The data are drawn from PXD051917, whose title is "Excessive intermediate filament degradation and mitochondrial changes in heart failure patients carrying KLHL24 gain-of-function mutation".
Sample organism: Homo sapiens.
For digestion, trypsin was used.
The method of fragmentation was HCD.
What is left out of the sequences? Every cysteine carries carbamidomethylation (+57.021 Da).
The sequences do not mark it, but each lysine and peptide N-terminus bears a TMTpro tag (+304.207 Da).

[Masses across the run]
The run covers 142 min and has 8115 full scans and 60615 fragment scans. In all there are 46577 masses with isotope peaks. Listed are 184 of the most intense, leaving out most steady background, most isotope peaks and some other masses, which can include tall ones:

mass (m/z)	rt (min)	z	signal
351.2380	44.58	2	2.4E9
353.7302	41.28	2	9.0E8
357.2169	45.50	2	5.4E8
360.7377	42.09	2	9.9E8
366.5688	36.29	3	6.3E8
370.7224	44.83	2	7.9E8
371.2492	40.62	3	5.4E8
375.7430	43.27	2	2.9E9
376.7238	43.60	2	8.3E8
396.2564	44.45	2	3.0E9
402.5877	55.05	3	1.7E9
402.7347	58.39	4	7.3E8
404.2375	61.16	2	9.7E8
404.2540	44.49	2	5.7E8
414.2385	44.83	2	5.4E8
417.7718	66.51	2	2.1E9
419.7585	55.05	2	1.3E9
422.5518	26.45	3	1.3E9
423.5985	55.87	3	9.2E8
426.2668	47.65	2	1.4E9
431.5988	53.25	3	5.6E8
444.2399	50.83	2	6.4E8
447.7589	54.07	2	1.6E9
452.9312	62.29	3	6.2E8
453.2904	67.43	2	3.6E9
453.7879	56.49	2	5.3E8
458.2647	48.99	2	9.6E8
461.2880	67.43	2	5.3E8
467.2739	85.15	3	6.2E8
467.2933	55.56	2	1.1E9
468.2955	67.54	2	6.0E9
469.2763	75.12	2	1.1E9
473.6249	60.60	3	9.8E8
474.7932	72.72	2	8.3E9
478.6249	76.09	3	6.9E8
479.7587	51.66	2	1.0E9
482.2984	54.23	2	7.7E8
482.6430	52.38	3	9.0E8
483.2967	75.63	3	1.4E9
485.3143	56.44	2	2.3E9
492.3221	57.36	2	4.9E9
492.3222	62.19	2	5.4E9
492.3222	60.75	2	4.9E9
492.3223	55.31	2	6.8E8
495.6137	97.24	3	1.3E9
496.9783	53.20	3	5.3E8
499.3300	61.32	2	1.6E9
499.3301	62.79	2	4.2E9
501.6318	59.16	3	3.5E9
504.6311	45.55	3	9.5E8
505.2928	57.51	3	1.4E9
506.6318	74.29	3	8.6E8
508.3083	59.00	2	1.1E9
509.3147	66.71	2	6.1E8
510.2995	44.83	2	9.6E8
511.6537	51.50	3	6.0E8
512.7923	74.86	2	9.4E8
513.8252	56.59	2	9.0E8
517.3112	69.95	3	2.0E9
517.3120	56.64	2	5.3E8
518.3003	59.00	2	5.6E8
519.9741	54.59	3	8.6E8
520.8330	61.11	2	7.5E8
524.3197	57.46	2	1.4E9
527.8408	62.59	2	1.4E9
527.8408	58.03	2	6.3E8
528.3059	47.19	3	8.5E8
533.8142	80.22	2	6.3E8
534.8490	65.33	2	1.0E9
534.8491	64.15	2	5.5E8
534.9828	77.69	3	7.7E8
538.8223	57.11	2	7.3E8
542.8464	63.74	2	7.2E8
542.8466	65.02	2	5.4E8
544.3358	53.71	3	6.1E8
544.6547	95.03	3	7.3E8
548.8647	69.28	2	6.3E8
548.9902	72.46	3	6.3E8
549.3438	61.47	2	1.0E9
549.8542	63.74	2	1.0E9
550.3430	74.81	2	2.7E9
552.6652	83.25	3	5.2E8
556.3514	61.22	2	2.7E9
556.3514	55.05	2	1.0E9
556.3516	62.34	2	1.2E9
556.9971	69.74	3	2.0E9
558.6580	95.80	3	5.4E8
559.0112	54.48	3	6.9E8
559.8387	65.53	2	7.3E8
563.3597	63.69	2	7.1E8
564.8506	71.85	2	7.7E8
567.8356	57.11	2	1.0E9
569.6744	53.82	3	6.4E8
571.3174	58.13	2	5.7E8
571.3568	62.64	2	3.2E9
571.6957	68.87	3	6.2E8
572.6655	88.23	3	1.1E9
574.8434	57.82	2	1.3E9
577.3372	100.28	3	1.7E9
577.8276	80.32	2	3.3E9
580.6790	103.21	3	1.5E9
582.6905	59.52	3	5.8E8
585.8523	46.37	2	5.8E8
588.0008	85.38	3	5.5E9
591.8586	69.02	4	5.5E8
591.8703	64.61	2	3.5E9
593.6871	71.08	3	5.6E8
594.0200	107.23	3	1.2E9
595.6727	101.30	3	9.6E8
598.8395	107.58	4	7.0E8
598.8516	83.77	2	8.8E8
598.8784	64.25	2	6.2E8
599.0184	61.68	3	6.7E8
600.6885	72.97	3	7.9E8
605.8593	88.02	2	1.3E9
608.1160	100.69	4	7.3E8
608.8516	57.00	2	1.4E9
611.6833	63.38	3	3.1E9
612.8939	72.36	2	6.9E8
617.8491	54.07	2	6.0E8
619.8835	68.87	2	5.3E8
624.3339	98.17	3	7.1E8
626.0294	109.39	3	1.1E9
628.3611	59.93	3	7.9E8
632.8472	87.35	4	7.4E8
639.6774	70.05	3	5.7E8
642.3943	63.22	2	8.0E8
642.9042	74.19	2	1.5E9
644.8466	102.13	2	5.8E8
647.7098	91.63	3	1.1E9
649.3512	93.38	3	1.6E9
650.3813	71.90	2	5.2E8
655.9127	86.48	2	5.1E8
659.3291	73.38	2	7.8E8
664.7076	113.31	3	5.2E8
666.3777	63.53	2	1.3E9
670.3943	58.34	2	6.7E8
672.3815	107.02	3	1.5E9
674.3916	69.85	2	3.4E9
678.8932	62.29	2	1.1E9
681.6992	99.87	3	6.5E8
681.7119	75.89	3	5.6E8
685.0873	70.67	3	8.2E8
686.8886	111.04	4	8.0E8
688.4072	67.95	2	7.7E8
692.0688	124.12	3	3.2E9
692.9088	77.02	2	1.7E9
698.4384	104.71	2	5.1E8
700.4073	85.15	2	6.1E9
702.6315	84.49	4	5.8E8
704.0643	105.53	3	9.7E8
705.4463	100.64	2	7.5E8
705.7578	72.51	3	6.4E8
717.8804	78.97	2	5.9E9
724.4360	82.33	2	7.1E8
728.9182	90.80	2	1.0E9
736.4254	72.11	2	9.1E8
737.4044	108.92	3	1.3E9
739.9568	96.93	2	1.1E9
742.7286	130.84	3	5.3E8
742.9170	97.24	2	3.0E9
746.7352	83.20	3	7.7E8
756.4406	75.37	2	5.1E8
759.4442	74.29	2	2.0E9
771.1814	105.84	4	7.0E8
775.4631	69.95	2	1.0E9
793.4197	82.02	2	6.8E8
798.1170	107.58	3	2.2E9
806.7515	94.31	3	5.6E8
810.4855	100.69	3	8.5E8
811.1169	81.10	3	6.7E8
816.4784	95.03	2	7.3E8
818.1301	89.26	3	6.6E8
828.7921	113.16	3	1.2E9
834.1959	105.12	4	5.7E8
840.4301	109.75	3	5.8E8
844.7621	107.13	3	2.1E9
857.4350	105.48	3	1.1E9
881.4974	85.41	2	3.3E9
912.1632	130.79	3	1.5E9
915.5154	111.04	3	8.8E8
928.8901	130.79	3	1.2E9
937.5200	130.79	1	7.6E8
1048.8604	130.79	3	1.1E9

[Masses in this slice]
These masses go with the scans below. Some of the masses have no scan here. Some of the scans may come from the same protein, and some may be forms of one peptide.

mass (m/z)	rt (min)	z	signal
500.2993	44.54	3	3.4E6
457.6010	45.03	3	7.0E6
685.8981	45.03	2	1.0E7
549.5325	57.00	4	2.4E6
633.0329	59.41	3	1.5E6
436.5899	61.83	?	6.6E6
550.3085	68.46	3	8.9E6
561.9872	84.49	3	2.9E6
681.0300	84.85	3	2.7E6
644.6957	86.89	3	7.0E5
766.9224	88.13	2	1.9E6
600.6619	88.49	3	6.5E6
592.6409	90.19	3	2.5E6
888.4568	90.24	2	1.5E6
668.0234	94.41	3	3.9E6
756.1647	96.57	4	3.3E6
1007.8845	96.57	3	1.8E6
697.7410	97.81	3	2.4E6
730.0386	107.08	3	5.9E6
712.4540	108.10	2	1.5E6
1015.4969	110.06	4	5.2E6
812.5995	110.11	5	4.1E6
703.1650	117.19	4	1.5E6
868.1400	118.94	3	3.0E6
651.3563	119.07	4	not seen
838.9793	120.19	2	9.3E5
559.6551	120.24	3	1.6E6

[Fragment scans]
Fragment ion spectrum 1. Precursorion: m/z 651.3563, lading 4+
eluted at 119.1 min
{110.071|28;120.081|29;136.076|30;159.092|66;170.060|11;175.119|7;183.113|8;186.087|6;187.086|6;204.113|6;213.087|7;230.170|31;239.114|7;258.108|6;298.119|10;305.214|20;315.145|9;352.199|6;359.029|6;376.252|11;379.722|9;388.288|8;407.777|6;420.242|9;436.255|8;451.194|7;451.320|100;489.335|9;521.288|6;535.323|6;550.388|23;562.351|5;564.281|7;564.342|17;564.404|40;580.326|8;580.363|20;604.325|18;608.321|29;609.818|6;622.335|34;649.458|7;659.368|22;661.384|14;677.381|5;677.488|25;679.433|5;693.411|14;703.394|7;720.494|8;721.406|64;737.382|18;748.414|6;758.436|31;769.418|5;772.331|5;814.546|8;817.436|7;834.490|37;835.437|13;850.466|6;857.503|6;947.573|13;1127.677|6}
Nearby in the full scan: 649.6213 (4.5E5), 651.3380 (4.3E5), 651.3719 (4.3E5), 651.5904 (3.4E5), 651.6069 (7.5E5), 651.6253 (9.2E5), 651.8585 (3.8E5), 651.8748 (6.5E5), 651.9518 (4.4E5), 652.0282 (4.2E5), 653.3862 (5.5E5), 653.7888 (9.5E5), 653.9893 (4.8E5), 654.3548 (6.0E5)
Candidates, best first: {"ALGDSSPSQAMQEYIAVVK": "99%"}
Peaks accounted for: 451.320 is y1, 136.076 is imm. Y, 550.388 is y2, 305.214 is tag ion, 661.384 is b4, 376.252 is b1, 489.335 is b2, 720.494 is y4, 817.436 is b6-H2O, 649.458 is y3, 748.414 is b5
Probably co-isolated: DTTVIIWQVDPDTHLLK (4+), giving 521.288 is b2, 564.404 is y2, 622.335 is b3, 677.488 is y3, 721.406 is b4, 814.546 is y4, 834.490 is b5, 947.573 is b6, 1127.677 is y7

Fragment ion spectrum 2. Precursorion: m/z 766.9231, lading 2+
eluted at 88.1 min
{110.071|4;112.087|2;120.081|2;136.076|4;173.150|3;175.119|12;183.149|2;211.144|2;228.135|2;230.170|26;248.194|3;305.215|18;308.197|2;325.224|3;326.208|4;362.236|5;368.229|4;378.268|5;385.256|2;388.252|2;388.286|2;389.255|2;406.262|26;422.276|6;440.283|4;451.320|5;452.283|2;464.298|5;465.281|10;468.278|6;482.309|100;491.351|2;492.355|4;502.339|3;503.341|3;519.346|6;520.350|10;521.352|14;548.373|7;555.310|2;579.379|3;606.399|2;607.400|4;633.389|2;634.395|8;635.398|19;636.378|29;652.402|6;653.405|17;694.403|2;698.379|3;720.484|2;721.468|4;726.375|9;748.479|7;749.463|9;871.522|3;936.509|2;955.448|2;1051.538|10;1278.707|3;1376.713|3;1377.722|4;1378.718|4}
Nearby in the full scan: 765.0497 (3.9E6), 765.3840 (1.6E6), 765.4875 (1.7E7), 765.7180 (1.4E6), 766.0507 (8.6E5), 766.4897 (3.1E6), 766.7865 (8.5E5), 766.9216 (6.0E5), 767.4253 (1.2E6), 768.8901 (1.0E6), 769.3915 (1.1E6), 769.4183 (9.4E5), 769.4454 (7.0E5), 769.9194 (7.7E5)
Candidates, best first: {"YSGNPLDPPLR": "99%"}
Peaks accounted for: 482.309 is y4, 305.215 is tag ion, 175.119 is y1, 465.281 is y4-NH3, 1051.538 is b7, 726.375 is b4, 468.278 is b1, 464.298 is y4-H2O, 136.076 is imm. Y, 368.229 is y3-NH3, 440.283 is a1, 698.379 is a4, 385.256 is y3, 308.197 is int. PPL, 555.310 is b2, 936.509 is b6, 112.087 is imm. R-NH3

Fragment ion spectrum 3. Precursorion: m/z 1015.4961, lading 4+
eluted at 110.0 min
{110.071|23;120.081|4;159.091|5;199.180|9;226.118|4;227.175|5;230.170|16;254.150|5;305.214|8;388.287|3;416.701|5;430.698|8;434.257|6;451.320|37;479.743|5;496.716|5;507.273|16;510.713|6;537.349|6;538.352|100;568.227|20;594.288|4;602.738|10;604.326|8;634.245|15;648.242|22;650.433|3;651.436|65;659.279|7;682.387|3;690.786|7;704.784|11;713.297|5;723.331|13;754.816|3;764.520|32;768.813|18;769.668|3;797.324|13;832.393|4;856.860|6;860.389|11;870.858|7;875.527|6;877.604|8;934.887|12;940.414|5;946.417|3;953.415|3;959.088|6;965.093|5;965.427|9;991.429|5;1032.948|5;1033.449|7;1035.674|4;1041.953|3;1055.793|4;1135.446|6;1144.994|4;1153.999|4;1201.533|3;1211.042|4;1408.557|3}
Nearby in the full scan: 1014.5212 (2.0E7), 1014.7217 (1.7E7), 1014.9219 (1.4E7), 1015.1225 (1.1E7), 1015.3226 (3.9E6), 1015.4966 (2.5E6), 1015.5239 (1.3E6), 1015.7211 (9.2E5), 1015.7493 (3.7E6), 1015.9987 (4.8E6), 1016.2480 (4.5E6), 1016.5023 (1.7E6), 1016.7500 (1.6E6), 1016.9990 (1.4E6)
Candidates, best first: {"ECEHCDCLQGFQLTHSLGGGTGSGMGTLLISK": "99%"}
Peaks accounted for: 538.352 is y2, 651.436 is y3, 451.320 is y1, 764.520 is y4, 110.071 is imm. H, 648.242 is b7^2+, 568.227 is b6^2+, 768.813 is b9^2+, 797.324 is b10^2+, 723.331 is b3, 934.887 is b12^2+, 860.389 is b4, 704.784 is b8^2+, 199.180 is int. LL-CO, 965.427 is b24^3+ isotope, 877.604 is y5, 430.698 is b4^2+, 305.214 is tag ion, 870.858 is b11^2+, 1033.449 is b14-NH3^2+, 1135.446 is b6, 510.713 is b5^2+, 434.257 is b1, 991.429 is b13^2+, 227.175 is int. LL, 1032.948 is b14-H2O^2+, 965.093 is b24^3+, 120.081 is imm. F, 1035.674 is y7, 1153.999 is b16^2+, 1144.994 is b16-H2O^2+, 832.393 is a4, 594.288 is b2, 1408.557 is b8, 1041.953 is b14^2+, 1201.533 is b17-H2O^2+, 769.668 is b16^3+

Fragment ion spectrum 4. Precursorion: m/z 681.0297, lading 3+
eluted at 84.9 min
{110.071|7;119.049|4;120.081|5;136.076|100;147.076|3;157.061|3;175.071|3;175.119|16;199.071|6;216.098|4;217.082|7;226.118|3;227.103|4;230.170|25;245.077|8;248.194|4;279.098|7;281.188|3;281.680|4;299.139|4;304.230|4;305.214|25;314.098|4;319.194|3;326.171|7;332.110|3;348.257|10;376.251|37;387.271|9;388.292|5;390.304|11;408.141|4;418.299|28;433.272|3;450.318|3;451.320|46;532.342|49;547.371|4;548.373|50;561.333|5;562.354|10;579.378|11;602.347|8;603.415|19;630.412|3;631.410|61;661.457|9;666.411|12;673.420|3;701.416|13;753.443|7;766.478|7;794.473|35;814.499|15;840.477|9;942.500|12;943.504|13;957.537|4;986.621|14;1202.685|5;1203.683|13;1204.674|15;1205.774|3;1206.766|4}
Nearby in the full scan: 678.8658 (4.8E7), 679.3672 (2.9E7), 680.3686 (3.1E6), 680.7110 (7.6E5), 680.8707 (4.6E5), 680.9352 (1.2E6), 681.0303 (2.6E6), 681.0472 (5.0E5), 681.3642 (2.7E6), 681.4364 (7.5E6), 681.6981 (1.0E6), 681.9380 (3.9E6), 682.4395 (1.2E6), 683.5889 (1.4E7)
Candidates, best first: {"INVYYN[+0.9840]ESSSQK": "95%"}
Peaks accounted for: 136.076 is imm. Y, 631.410 is b3, 532.342 is b2, 451.320 is y1, 794.473 is b4, 418.299 is b1, 305.214 is tag ion, 603.415 is a3, 666.411 is y3, 390.304 is a1, 579.378 is y2, 562.354 is y2-NH3, 840.477 is y5, 245.077 is int. N[+0.9840]E, 753.443 is y4, 279.098 is int. YN[+0.9840], 766.478 is a4, 217.082 is int. ES, 199.071 is int. ES-H2O, 957.537 is b5, 314.098 is int. N[+0.9840]ES-H2O, 216.098 is int. SQ, 281.680 is y2-NH3^2+, 408.141 is int. YN[+0.9840]E, 147.076 is int. SS-CO, 157.061 is int. SS-H2O, 175.071 is int. SS, 332.110 is int. N[+0.9840]ES

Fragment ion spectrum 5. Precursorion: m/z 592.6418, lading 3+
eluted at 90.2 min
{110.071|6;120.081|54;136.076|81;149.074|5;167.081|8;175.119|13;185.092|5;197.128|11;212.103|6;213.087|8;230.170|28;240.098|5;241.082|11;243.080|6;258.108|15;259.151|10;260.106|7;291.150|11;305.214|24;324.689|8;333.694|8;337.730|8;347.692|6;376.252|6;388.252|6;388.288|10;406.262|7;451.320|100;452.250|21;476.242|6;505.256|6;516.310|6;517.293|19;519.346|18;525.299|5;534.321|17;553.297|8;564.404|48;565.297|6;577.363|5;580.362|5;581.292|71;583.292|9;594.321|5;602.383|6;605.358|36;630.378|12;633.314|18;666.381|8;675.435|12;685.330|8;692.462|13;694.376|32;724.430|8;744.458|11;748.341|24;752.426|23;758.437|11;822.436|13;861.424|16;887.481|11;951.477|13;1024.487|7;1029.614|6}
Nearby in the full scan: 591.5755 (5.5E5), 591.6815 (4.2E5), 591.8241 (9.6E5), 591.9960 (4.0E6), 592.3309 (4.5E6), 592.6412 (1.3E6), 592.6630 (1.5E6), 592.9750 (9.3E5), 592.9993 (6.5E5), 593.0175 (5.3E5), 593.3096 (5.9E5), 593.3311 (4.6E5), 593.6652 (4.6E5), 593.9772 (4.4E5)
Candidates, best first: {"AGTAFYIDQCAVR": "99%"}
Peaks accounted for: 136.076 is imm. Y, 120.081 is imm. F, 605.358 is b4, 305.214 is tag ion, 748.341 is y6, 752.426 is b5, 633.314 is y5, 534.321 is b3, 861.424 is y7, 175.119 is y1, 724.430 is a5, 1024.487 is y8, 516.310 is b3-H2O, 505.256 is y4, 376.252 is b1, 577.363 is a4
Probably co-isolated: M[+15.9949]ELQEMQLK (3+), giving 451.320 is y1, 564.404 is y2, 581.292 is b2, 692.462 is y3, 694.376 is b3, 822.436 is b4, 951.477 is b5

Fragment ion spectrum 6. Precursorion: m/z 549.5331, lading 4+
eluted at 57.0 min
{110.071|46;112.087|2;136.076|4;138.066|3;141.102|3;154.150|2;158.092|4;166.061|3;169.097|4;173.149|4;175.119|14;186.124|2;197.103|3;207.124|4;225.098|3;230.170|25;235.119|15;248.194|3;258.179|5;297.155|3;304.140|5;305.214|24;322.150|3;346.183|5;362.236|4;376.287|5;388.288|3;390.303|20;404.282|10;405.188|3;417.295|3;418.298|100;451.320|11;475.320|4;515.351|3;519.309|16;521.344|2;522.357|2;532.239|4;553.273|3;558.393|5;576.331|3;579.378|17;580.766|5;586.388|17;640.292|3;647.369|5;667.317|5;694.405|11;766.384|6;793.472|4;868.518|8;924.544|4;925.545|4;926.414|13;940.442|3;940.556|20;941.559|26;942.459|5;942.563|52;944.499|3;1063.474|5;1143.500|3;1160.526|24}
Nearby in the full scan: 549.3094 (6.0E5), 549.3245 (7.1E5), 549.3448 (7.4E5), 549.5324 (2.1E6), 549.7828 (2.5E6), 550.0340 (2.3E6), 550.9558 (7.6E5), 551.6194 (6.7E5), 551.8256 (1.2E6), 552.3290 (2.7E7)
Candidates, best first: {"LPAQPSHPHCVNNTYR": "99%"}
Peaks accounted for: 418.298 is b1, 110.071 is imm. H, 1160.526 is y9, 305.214 is tag ion, 390.303 is a1, 586.388 is b3, 235.119 is int. HP, 175.119 is y1, 926.414 is y7, 766.384 is y6, 667.317 is y5, 304.140 is int. PSH-H2O, 1063.474 is y8, 558.393 is a3, 580.766 is y9^2+, 532.239 is y8^2+, 158.092 is y1-NH3, 207.124 is int. HP-CO, 136.076 is imm. Y, 169.097 is int. PA, 640.292 is y10-H2O^2+, 225.098 is int. SH, 1143.500 is y9-NH3, 515.351 is b2, 553.273 is y4, 141.102 is int. PA-CO, 297.155 is int. PAQ, 197.103 is int. SH-CO, 322.150 is int. PSH, 112.087 is imm. R-NH3

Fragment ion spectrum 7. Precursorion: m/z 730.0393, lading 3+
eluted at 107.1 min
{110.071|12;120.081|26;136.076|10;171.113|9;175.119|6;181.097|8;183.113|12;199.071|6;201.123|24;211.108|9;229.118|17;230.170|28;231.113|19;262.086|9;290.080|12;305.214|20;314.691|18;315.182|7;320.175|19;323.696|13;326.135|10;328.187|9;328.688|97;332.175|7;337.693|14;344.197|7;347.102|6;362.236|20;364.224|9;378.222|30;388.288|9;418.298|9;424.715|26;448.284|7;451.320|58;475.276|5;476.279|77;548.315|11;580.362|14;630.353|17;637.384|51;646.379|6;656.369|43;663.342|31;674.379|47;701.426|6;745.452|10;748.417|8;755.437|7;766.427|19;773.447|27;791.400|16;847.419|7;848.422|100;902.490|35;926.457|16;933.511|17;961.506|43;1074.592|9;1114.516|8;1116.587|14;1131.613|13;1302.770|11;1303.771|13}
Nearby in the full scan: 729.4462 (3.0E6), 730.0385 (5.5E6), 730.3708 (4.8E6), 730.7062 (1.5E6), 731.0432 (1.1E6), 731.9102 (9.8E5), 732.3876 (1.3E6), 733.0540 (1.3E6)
Candidates, best first: {"GWDQGLLGMCEGEK": "99%"}
Peaks accounted for: 848.422 is b5, 451.320 is y1, 637.384 is y3, 961.506 is b6, 663.342 is b3, 362.236 is b1, 305.214 is tag ion, 766.427 is y4, 933.511 is a6, 791.400 is b4, 926.457 is y5, 580.362 is y2, 1131.613 is b8, 548.315 is b2, 1074.592 is b7, 748.417 is y4-H2O, 1114.516 is y7, 347.102 is int. CEG

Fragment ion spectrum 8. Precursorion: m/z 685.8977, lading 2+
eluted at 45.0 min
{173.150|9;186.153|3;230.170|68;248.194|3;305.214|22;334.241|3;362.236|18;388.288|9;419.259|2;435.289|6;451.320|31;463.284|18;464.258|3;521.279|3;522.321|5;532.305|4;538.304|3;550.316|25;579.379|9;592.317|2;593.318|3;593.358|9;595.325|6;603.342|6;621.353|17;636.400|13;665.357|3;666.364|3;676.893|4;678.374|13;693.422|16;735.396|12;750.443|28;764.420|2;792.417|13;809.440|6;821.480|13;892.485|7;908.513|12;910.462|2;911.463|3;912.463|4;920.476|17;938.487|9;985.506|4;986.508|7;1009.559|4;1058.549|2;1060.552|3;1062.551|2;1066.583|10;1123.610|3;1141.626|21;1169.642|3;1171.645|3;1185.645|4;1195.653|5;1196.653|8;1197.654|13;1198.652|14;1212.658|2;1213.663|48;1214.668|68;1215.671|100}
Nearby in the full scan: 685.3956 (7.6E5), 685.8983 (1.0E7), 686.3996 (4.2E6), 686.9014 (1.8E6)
Candidates, best first: {"GTSAGGGQK": "99%"}
Peaks accounted for: 451.320 is y1, 750.443 is y5, 550.316 is b3, 305.214 is tag ion, 463.284 is b2, 362.236 is b1, 621.353 is b4, 920.476 is b8, 693.422 is y4, 636.400 is y3, 678.374 is b5, 792.417 is b7, 821.480 is y6, 735.396 is b6, 908.513 is y7, 593.358 is a4, 579.379 is y2, 892.485 is a8, 603.342 is b4-H2O, 435.289 is a2, 522.321 is a3, 1009.559 is y8, 532.305 is b3-H2O, 676.893 is prec-H2O^2+, 334.241 is a1, 764.420 is a7

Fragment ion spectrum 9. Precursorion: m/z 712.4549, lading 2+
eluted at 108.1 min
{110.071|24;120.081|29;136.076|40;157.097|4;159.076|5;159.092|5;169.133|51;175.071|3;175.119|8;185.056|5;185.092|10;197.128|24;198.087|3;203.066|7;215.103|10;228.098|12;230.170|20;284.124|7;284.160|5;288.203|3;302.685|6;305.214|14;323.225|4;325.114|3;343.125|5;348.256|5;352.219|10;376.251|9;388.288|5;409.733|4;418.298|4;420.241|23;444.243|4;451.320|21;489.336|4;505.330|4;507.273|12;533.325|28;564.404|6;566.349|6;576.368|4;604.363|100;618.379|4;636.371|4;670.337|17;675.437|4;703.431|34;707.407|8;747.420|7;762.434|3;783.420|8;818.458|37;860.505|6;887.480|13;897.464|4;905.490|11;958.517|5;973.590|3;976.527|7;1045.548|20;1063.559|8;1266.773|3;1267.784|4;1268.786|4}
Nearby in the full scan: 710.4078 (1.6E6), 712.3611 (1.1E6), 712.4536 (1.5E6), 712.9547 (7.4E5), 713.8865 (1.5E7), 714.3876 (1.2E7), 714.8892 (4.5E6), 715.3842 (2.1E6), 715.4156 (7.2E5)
Candidates, best first: {"AIEELLK": "75%", "ALEELLK": "15%"}
Peaks accounted for (first sequence): 451.320 is y1, 305.214 is tag ion, 376.251 is b1, 747.420 is b4, 564.404 is y2, 860.505 is b5, 348.256 is a1, 489.336 is b2, 618.379 is b3, 973.590 is b6

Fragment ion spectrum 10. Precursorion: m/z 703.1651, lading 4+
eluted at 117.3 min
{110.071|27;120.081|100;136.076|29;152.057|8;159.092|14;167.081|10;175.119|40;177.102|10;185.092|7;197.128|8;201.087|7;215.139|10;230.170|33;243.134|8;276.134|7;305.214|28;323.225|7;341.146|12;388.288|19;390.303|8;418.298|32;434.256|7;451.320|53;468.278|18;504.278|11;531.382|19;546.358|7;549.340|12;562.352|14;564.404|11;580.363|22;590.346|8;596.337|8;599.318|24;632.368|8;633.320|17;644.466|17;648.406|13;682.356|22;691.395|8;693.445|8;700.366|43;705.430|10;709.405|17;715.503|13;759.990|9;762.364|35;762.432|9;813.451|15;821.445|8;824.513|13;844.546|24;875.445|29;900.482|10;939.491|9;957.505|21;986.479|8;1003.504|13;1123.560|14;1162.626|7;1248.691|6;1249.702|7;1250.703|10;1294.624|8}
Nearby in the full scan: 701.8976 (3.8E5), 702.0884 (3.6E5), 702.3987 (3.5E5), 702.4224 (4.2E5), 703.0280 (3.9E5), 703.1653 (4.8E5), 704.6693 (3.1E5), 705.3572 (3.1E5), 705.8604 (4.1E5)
Candidates, best first: {"LLLAELEKEPGGEIEEK": "99%"}
Peaks accounted for: 451.320 is y1, 418.298 is b1, 305.214 is tag ion, 844.546 is b5, 580.363 is y2, 531.382 is b2, 644.466 is b3, 709.405 is y3, 562.352 is y2-H2O, 715.503 is b4, 824.513 is b9^2+, 341.146 is int. EPGG, 759.990 is b8^2+, 691.395 is y3-H2O, 390.303 is a1, 1162.626 is y8
Probably co-isolated: YMTISGFQIEETIDR (3+), giving 175.119 is y1, 504.278 is y4, 599.318 is b2, 633.320 is y5, 700.366 is b3, 762.364 is y6, 813.451 is b4, 875.445 is y7, 900.482 is b5, 957.505 is b6, 1003.504 is y8, 1294.624 is y11

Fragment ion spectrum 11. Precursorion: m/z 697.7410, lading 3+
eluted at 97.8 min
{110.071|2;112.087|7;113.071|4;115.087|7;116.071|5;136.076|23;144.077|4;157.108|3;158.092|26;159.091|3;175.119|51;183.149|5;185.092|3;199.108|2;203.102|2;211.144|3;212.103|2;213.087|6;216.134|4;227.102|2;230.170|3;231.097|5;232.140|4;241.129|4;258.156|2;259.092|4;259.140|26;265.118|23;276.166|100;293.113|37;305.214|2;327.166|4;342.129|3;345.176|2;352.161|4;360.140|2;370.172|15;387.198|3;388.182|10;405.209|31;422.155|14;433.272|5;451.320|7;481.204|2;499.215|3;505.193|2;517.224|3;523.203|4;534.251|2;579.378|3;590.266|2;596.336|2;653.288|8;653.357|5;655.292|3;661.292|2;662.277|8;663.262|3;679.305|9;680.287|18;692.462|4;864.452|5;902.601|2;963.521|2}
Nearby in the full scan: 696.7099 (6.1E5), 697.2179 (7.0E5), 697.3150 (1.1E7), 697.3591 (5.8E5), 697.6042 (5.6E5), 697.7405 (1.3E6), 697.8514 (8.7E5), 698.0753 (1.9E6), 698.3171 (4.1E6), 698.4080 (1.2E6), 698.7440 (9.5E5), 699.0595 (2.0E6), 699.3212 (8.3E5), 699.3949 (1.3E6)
Candidates, best first: {"QYGPNVPEPILQK": "90%"}
Peaks accounted for: 136.076 is imm. Y, 451.320 is y1, 653.357 is b3, 433.272 is b1, 864.452 is b5, 692.462 is y3, 579.378 is y2, 596.336 is b2, 963.521 is b6, 305.214 is tag ion, 902.601 is y5

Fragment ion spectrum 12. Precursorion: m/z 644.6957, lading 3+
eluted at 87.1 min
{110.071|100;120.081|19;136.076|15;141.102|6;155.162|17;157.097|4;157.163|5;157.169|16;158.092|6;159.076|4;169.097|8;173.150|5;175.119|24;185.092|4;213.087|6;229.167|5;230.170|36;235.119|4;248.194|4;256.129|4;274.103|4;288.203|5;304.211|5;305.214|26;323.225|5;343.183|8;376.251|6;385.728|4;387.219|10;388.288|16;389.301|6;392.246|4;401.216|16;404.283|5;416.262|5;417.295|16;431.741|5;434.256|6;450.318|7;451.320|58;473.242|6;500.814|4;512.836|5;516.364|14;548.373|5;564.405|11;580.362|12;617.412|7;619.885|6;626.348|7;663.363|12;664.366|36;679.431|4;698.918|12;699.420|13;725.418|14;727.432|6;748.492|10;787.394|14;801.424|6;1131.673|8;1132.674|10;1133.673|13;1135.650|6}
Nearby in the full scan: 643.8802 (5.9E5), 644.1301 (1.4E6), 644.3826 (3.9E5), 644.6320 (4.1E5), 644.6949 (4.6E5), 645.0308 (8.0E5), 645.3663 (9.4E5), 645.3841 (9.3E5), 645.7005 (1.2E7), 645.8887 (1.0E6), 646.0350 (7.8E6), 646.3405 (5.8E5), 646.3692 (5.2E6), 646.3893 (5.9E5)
Candidates, best first: {"TGYVHIYDVEK": "99%"}
Peaks accounted for: 110.071 is imm. H, 451.320 is y1, 305.214 is tag ion, 136.076 is imm. Y, 725.418 is b4, 580.362 is y2, 626.348 is b3, 431.741 is b5^2+, 679.431 is y3

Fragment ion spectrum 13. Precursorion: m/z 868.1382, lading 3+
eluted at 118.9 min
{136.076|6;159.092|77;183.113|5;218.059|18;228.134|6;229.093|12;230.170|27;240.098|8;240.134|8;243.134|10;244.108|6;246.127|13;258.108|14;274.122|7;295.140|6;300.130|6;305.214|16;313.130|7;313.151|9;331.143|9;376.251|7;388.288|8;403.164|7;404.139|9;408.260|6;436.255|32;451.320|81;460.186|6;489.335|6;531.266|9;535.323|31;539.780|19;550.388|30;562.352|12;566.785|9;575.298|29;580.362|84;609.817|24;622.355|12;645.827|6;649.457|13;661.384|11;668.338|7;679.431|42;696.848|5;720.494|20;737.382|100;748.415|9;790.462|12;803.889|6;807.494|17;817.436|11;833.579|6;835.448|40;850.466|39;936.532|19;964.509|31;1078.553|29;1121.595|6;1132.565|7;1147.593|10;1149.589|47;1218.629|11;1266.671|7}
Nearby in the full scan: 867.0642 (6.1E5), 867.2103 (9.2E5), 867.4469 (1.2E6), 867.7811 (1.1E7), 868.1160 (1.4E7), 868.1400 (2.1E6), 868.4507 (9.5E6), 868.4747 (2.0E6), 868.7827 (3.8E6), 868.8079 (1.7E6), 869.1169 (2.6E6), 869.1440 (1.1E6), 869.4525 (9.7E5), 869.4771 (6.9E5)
Same neutral mass as scan 1, at another charge and at about the same time. Shared peaks include that scan's b1, b2, b4, b5, y1, y2, y3 and y4.
Candidates, best first: {"ALGDSSPSQAMQEYIAVVK": "99%"}
Peaks accounted for: 451.320 is y1, 835.448 is b6, 550.388 is y2, 720.494 is y4, 305.214 is tag ion, 649.457 is y3, 817.436 is b6-H2O, 661.384 is b4, 1218.629 is b10, 1147.593 is b9, 331.143 is int. QAM, 748.415 is b5, 313.151 is int. PSQ, 376.251 is b1, 136.076 is imm. Y, 833.579 is y5, 460.186 is int. AMQE, 295.140 is int. PSQ-H2O, 489.335 is b2
Probably co-isolated: MVSDINNAWGCLEQVEK (3+), giving 535.323 is b2, 580.362 is y2, 622.355 is b3, 679.431 is y3, 737.382 is b4, 807.494 is y4, 850.466 is b5, 936.532 is y5, 964.509 is b6, 1078.553 is b7, 1149.589 is b8, 1266.671 is y8

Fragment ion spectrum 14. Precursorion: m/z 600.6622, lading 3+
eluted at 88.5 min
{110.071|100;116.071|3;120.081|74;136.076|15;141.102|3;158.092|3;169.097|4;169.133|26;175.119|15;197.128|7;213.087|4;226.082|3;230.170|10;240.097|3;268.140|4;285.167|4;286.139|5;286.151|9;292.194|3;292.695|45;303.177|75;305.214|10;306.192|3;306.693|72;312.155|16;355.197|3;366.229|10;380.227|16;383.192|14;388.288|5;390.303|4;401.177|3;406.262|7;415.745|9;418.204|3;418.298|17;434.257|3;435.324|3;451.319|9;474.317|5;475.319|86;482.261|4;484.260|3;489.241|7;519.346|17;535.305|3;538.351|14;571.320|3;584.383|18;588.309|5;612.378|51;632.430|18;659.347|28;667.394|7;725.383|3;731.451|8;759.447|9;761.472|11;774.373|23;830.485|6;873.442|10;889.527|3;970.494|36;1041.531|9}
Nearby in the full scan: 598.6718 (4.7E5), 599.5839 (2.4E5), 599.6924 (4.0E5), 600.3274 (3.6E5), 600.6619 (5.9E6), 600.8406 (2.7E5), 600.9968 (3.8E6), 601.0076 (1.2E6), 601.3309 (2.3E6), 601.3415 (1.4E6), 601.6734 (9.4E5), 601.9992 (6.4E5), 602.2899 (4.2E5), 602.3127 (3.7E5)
Candidates, best first: {"LGHFAPVDAVADQR": "99%"}
Peaks accounted for: 110.071 is imm. H, 475.319 is b2, 303.177 is y2, 120.081 is imm. F, 306.693 is b3^2+, 612.378 is b3, 970.494 is y9, 659.347 is y6, 169.133 is int. PV-CO, 774.373 is y7, 584.383 is a3, 418.298 is b1, 380.227 is b4^2+, 312.155 is int. PVD, 175.119 is y1, 383.192 is int. APVD, 873.442 is y8, 305.214 is tag ion, 286.151 is y2-NH3, 759.447 is b4, 415.745 is b5^2+, 1041.531 is y10, 731.451 is a4, 489.241 is y4, 197.128 is int. PV, 830.485 is b5, 588.309 is y5, 286.139 is int. VDA, 390.303 is a1, 169.097 is int. AP, 285.167 is y2-H2O, 482.261 is int. PVDAV, 158.092 is y1-NH3, 571.320 is b8^2+, 418.204 is y3, 141.102 is int. AP-CO, 401.177 is y3-NH3

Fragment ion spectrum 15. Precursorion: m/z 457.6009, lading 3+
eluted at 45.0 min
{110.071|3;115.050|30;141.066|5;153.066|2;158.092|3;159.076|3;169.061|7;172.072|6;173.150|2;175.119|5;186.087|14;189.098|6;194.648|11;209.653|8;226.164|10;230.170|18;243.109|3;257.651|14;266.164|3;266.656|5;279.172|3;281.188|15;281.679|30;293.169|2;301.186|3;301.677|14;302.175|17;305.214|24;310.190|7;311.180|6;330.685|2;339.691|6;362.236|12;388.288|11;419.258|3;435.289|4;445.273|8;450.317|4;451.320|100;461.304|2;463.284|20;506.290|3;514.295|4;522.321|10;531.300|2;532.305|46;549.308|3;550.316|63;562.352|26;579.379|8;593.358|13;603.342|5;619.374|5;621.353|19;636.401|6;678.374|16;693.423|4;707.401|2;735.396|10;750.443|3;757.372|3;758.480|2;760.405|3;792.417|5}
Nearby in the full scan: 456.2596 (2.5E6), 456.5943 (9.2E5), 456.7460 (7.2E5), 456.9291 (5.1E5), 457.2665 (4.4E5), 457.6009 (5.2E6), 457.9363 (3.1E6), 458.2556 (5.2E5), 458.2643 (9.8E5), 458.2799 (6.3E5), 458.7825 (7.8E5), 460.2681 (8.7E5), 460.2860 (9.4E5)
Same neutral mass as scan 8, in a different charge state and at about the same time. Shared peaks include that scan's b5, b6, b7, y1, y2, y3, y4 and y5.
Candidates, best first: {"GTSAGGGQK": "99%"}
Peaks accounted for: 451.320 is y1, 550.316 is b3, 532.305 is b3-H2O, 115.050 is int. GG, 281.679 is y2-NH3^2+, 562.352 is y2-NH3, 305.214 is tag ion, 463.284 is b2, 621.353 is b4, 678.374 is b5, 186.087 is int. GQ, 593.358 is a4, 362.236 is b1, 226.164 is y1^2+, 522.321 is a3, 735.396 is b6, 579.379 is y2, 445.273 is b2-H2O, 310.190 is y3-NH3^2+, 172.072 is int. GGG, 636.401 is y3, 603.342 is b4-H2O, 792.417 is b7, 619.374 is y3-NH3, 141.066 is int. SA-H2O, 435.289 is a2, 693.423 is y4, 750.443 is y5, 243.109 is int. GGQ, 159.076 is int. SA, 158.092 is int. GQ-CO, 707.401 is a6

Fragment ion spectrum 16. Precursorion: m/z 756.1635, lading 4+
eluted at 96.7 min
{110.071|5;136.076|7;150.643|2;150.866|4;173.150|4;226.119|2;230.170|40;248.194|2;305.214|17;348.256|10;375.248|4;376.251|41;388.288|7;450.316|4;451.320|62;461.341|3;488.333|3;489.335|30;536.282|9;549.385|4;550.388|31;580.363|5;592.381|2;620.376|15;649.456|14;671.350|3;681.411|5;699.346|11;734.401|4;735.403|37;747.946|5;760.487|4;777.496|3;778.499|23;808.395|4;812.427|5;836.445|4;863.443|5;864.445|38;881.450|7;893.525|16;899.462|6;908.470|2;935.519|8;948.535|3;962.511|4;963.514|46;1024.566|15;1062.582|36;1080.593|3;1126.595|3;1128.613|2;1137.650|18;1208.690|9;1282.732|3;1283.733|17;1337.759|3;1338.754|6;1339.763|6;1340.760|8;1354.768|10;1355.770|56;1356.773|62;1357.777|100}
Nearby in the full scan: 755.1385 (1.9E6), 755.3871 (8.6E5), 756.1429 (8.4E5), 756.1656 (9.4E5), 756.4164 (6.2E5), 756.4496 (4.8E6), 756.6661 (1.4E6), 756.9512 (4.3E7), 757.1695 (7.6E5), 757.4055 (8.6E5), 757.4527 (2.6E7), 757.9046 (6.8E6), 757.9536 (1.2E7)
Candidates, best first: {"ACYLSINPQKDEALETEK": "99%"}
Peaks accounted for: 451.320 is y1, 376.251 is b1, 305.214 is tag ion, 699.346 is b3, 348.256 is a1, 536.282 is b2, 881.450 is b5-H2O, 136.076 is imm. Y, 899.462 is b5, 681.411 is y3, 812.427 is b4, 580.363 is y2, 671.350 is a3, 948.535 is y11^2+, 1126.595 is b7
Probably co-isolated: ALMDEVVK (2+), giving 489.335 is b2, 550.388 is y2, 620.376 is b3, 649.456 is y3, 735.403 is b4, 778.499 is y4, 864.445 is b5, 893.525 is y5, 963.514 is b6, 1024.566 is y6, 1062.582 is b7, 1137.650 is y7

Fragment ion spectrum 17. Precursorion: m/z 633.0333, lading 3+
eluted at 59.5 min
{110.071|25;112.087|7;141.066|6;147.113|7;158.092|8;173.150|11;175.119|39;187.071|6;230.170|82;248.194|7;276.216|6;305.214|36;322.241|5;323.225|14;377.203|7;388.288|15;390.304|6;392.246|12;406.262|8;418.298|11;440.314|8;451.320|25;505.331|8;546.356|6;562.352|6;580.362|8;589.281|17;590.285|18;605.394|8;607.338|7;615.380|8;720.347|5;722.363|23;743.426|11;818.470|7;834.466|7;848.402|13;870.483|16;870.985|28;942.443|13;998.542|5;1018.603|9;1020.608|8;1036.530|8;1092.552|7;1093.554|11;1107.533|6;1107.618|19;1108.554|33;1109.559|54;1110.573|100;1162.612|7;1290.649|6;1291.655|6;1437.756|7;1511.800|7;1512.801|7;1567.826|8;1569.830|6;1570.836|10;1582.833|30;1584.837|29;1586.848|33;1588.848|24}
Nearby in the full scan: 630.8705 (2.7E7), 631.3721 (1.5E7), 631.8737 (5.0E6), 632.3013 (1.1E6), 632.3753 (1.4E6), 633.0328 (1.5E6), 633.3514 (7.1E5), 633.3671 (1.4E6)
Candidates, best first: {"SSQDKYEK": "90%"}
Peaks accounted for: 305.214 is tag ion, 451.320 is y1, 722.363 is b4, 392.246 is b1, 743.426 is y3, 580.362 is y2, 607.338 is b3, 562.352 is y2-H2O

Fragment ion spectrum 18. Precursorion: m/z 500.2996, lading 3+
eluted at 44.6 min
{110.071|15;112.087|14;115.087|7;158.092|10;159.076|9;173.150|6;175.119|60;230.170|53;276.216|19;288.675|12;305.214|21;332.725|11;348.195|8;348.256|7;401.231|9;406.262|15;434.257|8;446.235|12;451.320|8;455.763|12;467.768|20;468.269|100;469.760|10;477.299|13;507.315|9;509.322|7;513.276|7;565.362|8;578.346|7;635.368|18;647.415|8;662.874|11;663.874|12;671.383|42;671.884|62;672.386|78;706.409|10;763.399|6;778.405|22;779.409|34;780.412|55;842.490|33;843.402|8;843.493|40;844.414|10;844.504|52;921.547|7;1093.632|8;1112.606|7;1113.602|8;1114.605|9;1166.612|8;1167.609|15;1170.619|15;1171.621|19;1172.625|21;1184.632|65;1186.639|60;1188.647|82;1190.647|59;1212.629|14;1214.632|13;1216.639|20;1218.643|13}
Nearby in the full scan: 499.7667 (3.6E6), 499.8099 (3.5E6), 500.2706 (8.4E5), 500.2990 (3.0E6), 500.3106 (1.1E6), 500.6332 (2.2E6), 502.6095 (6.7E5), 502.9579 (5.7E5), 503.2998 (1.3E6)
Candidates, best first: {"TATGAEGKR": "90%"}
Peaks accounted for: 175.119 is y1, 305.214 is tag ion, 635.368 is b4, 406.262 is b1, 112.087 is imm. R-NH3, 477.299 is b2, 332.725 is y3^2+, 706.409 is b5, 158.092 is y1-NH3, 1093.632 is y8, 647.415 is y3-NH3, 921.547 is y6, 578.346 is b3

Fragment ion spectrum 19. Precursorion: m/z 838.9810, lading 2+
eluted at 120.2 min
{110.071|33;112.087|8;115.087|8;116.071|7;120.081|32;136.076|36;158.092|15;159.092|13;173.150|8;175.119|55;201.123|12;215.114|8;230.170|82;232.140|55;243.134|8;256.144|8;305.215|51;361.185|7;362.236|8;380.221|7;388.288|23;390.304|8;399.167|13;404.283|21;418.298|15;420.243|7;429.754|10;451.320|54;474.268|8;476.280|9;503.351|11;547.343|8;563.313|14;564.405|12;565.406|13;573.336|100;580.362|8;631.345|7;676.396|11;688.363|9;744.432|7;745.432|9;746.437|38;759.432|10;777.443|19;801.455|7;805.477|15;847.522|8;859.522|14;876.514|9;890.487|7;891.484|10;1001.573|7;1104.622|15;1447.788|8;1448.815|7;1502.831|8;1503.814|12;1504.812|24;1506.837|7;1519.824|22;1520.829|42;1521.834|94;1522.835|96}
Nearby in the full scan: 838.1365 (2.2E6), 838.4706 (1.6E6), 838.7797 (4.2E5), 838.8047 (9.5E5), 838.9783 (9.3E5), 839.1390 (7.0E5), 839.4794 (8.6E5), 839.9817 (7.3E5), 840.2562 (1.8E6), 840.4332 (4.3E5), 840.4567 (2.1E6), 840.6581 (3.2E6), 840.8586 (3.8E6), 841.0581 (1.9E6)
Candidates, best first: {"GNSLTVLDVLEGR": "99%"}
Peaks accounted for: 573.336 is y5, 232.140 is y2, 175.119 is y1, 305.215 is tag ion, 777.443 is b5, 1104.622 is b8, 158.092 is y1-NH3, 563.313 is b3, 676.396 is b4, 759.432 is b5-H2O, 876.514 is b6, 476.280 is b2, 688.363 is y6, 362.236 is b1, 215.114 is y2-NH3, 474.268 is y4, 112.087 is imm. R-NH3, 1502.831 is b12, 361.185 is y3, 801.455 is y7, 1001.573 is y9

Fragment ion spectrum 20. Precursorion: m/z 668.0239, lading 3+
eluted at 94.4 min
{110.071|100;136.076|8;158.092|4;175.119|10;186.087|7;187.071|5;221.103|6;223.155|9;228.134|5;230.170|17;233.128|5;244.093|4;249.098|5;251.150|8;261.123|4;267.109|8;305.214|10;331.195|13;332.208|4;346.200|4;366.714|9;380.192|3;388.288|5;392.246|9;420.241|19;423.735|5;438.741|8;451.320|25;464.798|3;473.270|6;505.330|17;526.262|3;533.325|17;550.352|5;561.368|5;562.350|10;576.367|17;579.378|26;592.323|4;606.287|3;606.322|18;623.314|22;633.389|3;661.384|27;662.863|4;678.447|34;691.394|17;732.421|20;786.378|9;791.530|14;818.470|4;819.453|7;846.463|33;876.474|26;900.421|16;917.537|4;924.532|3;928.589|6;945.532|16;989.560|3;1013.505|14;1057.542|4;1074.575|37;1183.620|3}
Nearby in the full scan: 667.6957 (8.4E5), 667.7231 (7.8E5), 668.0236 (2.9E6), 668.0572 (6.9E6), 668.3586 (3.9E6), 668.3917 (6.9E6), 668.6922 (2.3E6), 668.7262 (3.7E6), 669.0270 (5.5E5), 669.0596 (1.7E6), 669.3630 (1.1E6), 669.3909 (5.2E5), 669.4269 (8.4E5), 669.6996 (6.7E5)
Candidates, best first: {"SLADQGIINYPYSTR": "99%"}
Peaks accounted for: 876.474 is b6, 623.314 is y5, 691.394 is b4, 576.367 is b3, 505.330 is b2, 900.421 is y7, 1013.505 is y8, 175.119 is y1, 305.214 is tag ion, 786.378 is y6, 392.246 is b1, 136.076 is imm. Y, 819.453 is b5, 158.092 is y1-NH3, 606.287 is y5-NH3, 526.262 is y4, 989.560 is b7, 1183.620 is y10
Probably co-isolated: DLQANVEHLVQK (3+), giving 451.320 is y1, 533.325 is b2, 579.378 is y2, 661.384 is b3, 678.447 is y3, 732.421 is b4, 791.530 is y4, 846.463 is b5, 928.589 is y5, 945.532 is b6, 1074.575 is b7

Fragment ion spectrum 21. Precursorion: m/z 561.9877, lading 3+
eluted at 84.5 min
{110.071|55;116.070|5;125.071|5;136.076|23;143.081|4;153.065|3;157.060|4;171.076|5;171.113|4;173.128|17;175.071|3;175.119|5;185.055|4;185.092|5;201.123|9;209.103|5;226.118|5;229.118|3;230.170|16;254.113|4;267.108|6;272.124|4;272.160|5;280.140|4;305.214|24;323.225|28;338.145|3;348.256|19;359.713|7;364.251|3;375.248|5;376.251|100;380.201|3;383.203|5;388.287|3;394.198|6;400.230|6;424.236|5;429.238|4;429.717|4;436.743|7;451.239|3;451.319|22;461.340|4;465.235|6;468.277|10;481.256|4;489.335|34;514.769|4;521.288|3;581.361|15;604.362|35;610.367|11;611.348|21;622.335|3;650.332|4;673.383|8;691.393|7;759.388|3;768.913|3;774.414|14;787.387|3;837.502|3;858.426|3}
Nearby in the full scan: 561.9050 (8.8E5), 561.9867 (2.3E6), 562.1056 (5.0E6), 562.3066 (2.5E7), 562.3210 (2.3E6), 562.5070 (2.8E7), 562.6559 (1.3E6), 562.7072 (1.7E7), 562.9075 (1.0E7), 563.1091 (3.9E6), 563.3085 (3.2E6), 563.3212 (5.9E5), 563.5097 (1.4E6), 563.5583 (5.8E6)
Candidates, best first: {"YLHENLPIPQR": "99%"}
Peaks accounted for: 110.071 is imm. H, 305.214 is tag ion, 136.076 is imm. Y, 581.361 is b2, 610.367 is y5, 468.277 is b1, 691.393 is b9^2+, 359.713 is b3^2+, 400.230 is y3, 383.203 is y3-NH3, 175.119 is y1, 424.236 is b4^2+, 481.256 is b5^2+

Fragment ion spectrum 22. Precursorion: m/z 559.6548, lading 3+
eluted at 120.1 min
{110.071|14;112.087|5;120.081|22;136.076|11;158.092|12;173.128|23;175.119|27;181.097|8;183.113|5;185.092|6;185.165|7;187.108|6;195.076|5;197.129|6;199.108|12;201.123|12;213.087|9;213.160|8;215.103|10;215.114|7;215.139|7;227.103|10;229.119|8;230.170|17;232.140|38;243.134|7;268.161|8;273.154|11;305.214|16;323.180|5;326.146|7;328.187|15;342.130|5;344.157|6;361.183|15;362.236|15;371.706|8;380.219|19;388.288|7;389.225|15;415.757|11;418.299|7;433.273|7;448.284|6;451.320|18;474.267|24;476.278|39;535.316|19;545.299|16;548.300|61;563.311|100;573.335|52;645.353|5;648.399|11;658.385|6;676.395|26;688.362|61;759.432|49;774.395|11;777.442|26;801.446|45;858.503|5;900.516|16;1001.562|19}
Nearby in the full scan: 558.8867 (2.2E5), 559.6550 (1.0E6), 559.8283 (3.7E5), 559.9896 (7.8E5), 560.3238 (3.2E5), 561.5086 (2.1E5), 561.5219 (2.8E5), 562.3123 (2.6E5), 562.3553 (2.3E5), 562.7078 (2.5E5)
The same neutral mass as scan 19, in a different charge state and at about the same time. The peaks in common include scan 19's y1, y2, y3, y4, y5, y6, y7 and y9.
Candidates, best first: {"GNSLTVLDVLEGR": "99%"}
Peaks accounted for: 563.311 is b3, 688.362 is y6, 573.335 is y5, 759.432 is b5-H2O, 801.446 is y7, 476.278 is b2, 232.140 is y2, 175.119 is y1, 777.442 is b5, 676.395 is b4, 474.267 is y4, 173.128 is int. SL-CO, 535.316 is a3, 1001.562 is y9, 305.214 is tag ion, 545.299 is b3-H2O, 900.516 is y8, 362.236 is b1, 328.187 is int. VLD, 361.183 is y3, 158.092 is y1-NH3, 201.123 is int. SL, 648.399 is a4, 215.103 is int. DV, 229.119 is int. LD, 213.160 is int. VL, 181.097 is y3^2+, 185.165 is int. VL-CO, 215.114 is y2-NH3, 215.139 is int. LT, 243.134 is int. LE, 187.108 is int. DV-CO, 658.385 is b4-H2O, 448.284 is a2, 197.129 is int. LT-H2O, 344.157 is y3-NH3, 183.113 is int. SL-H2O, 858.503 is b6-H2O, 112.087 is imm. R-NH3

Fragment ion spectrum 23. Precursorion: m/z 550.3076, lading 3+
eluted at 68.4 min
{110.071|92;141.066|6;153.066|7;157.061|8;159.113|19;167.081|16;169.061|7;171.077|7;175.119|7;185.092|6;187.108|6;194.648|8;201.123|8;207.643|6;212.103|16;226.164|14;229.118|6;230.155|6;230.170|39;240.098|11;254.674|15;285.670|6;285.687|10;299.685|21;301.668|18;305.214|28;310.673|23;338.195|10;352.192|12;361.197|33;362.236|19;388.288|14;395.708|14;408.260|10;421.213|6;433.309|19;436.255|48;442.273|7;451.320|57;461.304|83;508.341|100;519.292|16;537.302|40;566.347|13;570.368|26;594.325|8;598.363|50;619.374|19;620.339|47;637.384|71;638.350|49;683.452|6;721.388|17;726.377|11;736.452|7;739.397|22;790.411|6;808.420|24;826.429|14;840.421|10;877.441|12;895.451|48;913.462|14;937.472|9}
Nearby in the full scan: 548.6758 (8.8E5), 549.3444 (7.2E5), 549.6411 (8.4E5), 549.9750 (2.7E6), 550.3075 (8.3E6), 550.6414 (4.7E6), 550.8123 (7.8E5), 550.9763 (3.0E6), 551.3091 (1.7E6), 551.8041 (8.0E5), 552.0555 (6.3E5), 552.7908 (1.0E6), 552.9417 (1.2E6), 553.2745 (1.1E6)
Candidates, best first: {"MTTTSSVEGK": "99%"}
Peaks accounted for: 508.341 is y2, 637.384 is y3, 451.320 is y1, 638.350 is b3, 436.255 is b1, 895.451 is b6-H2O, 620.339 is b3-H2O, 537.302 is b2, 305.214 is tag ion, 808.420 is b5-H2O, 739.397 is b4, 619.374 is y3-H2O, 433.309 is y1-H2O, 159.113 is int. SV-CO, 721.388 is b4-H2O, 519.292 is b2-H2O, 254.674 is y2^2+, 226.164 is y1^2+, 826.429 is b5, 913.462 is b6, 408.260 is a1, 201.123 is int. VE-CO, 736.452 is y4, 187.108 is int. SV, 229.118 is int. VE
Probably co-isolated: GVHIPNCDK (3+), giving 461.304 is b2, 566.347 is y2, 598.363 is b3, 726.377 is y3, 840.421 is y4, 937.472 is y5

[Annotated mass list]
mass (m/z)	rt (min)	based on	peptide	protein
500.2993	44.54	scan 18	TATGAEGKR	FKBP2
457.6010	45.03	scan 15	GTSAGGGQK	PLOD1
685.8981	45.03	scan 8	GTSAGGGQK	PLOD1
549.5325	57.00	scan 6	LPAQPSHPHCVNNTYR	KLHL22
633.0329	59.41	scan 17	SSQDKYEK	POLR1D
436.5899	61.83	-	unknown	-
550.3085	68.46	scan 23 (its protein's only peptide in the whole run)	MTTTSSVEGK	DHFR (or a close relative) (rests on one peptide)
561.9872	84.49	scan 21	YLHENLPIPQR	ALDH18A1
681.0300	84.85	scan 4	INVYYN[+0.9840]ESSSQK	TUBB6
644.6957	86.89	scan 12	TGYVHIYDVEK	KLHL22
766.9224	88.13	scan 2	YSGNPLDPPLR	VWA8
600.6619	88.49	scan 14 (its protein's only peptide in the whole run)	LGHFAPVDAVADQR	RIOX1 (rests on one peptide)
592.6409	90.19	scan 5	AGTAFYIDQCAVR	VWA8
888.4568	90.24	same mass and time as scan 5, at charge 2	AGTAFYIDQCAVR	VWA8
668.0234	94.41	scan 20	SLADQGIINYPYSTR	VWA8
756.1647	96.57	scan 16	ACYLSINPQKDEALETEK	ACTR1B
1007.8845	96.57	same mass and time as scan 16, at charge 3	ACYLSINPQKDEALETEK	ACTR1B
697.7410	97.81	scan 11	QYGPNVPEPILQK	VWA8
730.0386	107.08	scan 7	GWDQGLLGMCEGEK	FKBP2
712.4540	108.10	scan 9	AIEELLK (I or L uncertain)	POLR1D (or a close relative)
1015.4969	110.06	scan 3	ECEHCDCLQGFQLTHSLGGGTGSGMGTLLISK	TUBB6
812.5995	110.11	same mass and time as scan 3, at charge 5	ECEHCDCLQGFQLTHSLGGGTGSGMGTLLISK	TUBB6
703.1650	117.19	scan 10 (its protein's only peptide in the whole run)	LLLAELEKEPGGEIEEK	PPIP5K1 (rests on one peptide)
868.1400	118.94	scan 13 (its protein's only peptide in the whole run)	ALGDSSPSQAMQEYIAVVK	ACBD6 (rests on one peptide)
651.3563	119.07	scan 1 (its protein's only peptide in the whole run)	ALGDSSPSQAMQEYIAVVK	ACBD6 (rests on one peptide)
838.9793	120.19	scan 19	GNSLTVLDVLEGR	VWA8
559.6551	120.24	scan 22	GNSLTVLDVLEGR	VWA8

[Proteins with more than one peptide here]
- Scans 2, 5, 11, 19, 20 and 22: 5 peptides of von Willebrand factor A domain-containing protein 8 (VWA8, A3KMH1). These scans cover residues 153-165, 248-258, 942-954, 964-978 and 1247-1259 of its 1905 residues.
- Scans 3 and 4: 2 peptides of Tubulin beta-6 chain (TUBB6, Q9BUF5). These scans cover residues 47-58 and 123-154 of its 446 residues.
- Scans 6 and 12: 2 peptides of Kelch-like protein 22 (KLHL22, Q53GT1). These scans cover residues 13-28 and 560-570 of its 634 residues.
- Scans 7 and 18: 2 peptides of Peptidyl-prolyl cis-trans isomerase FKBP2 (FKBP2, P26885). These scans cover residues 21-29 and 88-101 of its 142 residues.
- Scans 9 and 17: 2 peptides of Protein POLR1D, isoform 2 (POLR1D, P0DPB5). These scans cover residues 11-17 and 110-117 of its 122 residues. 1 of the peptides could also come from a close relative.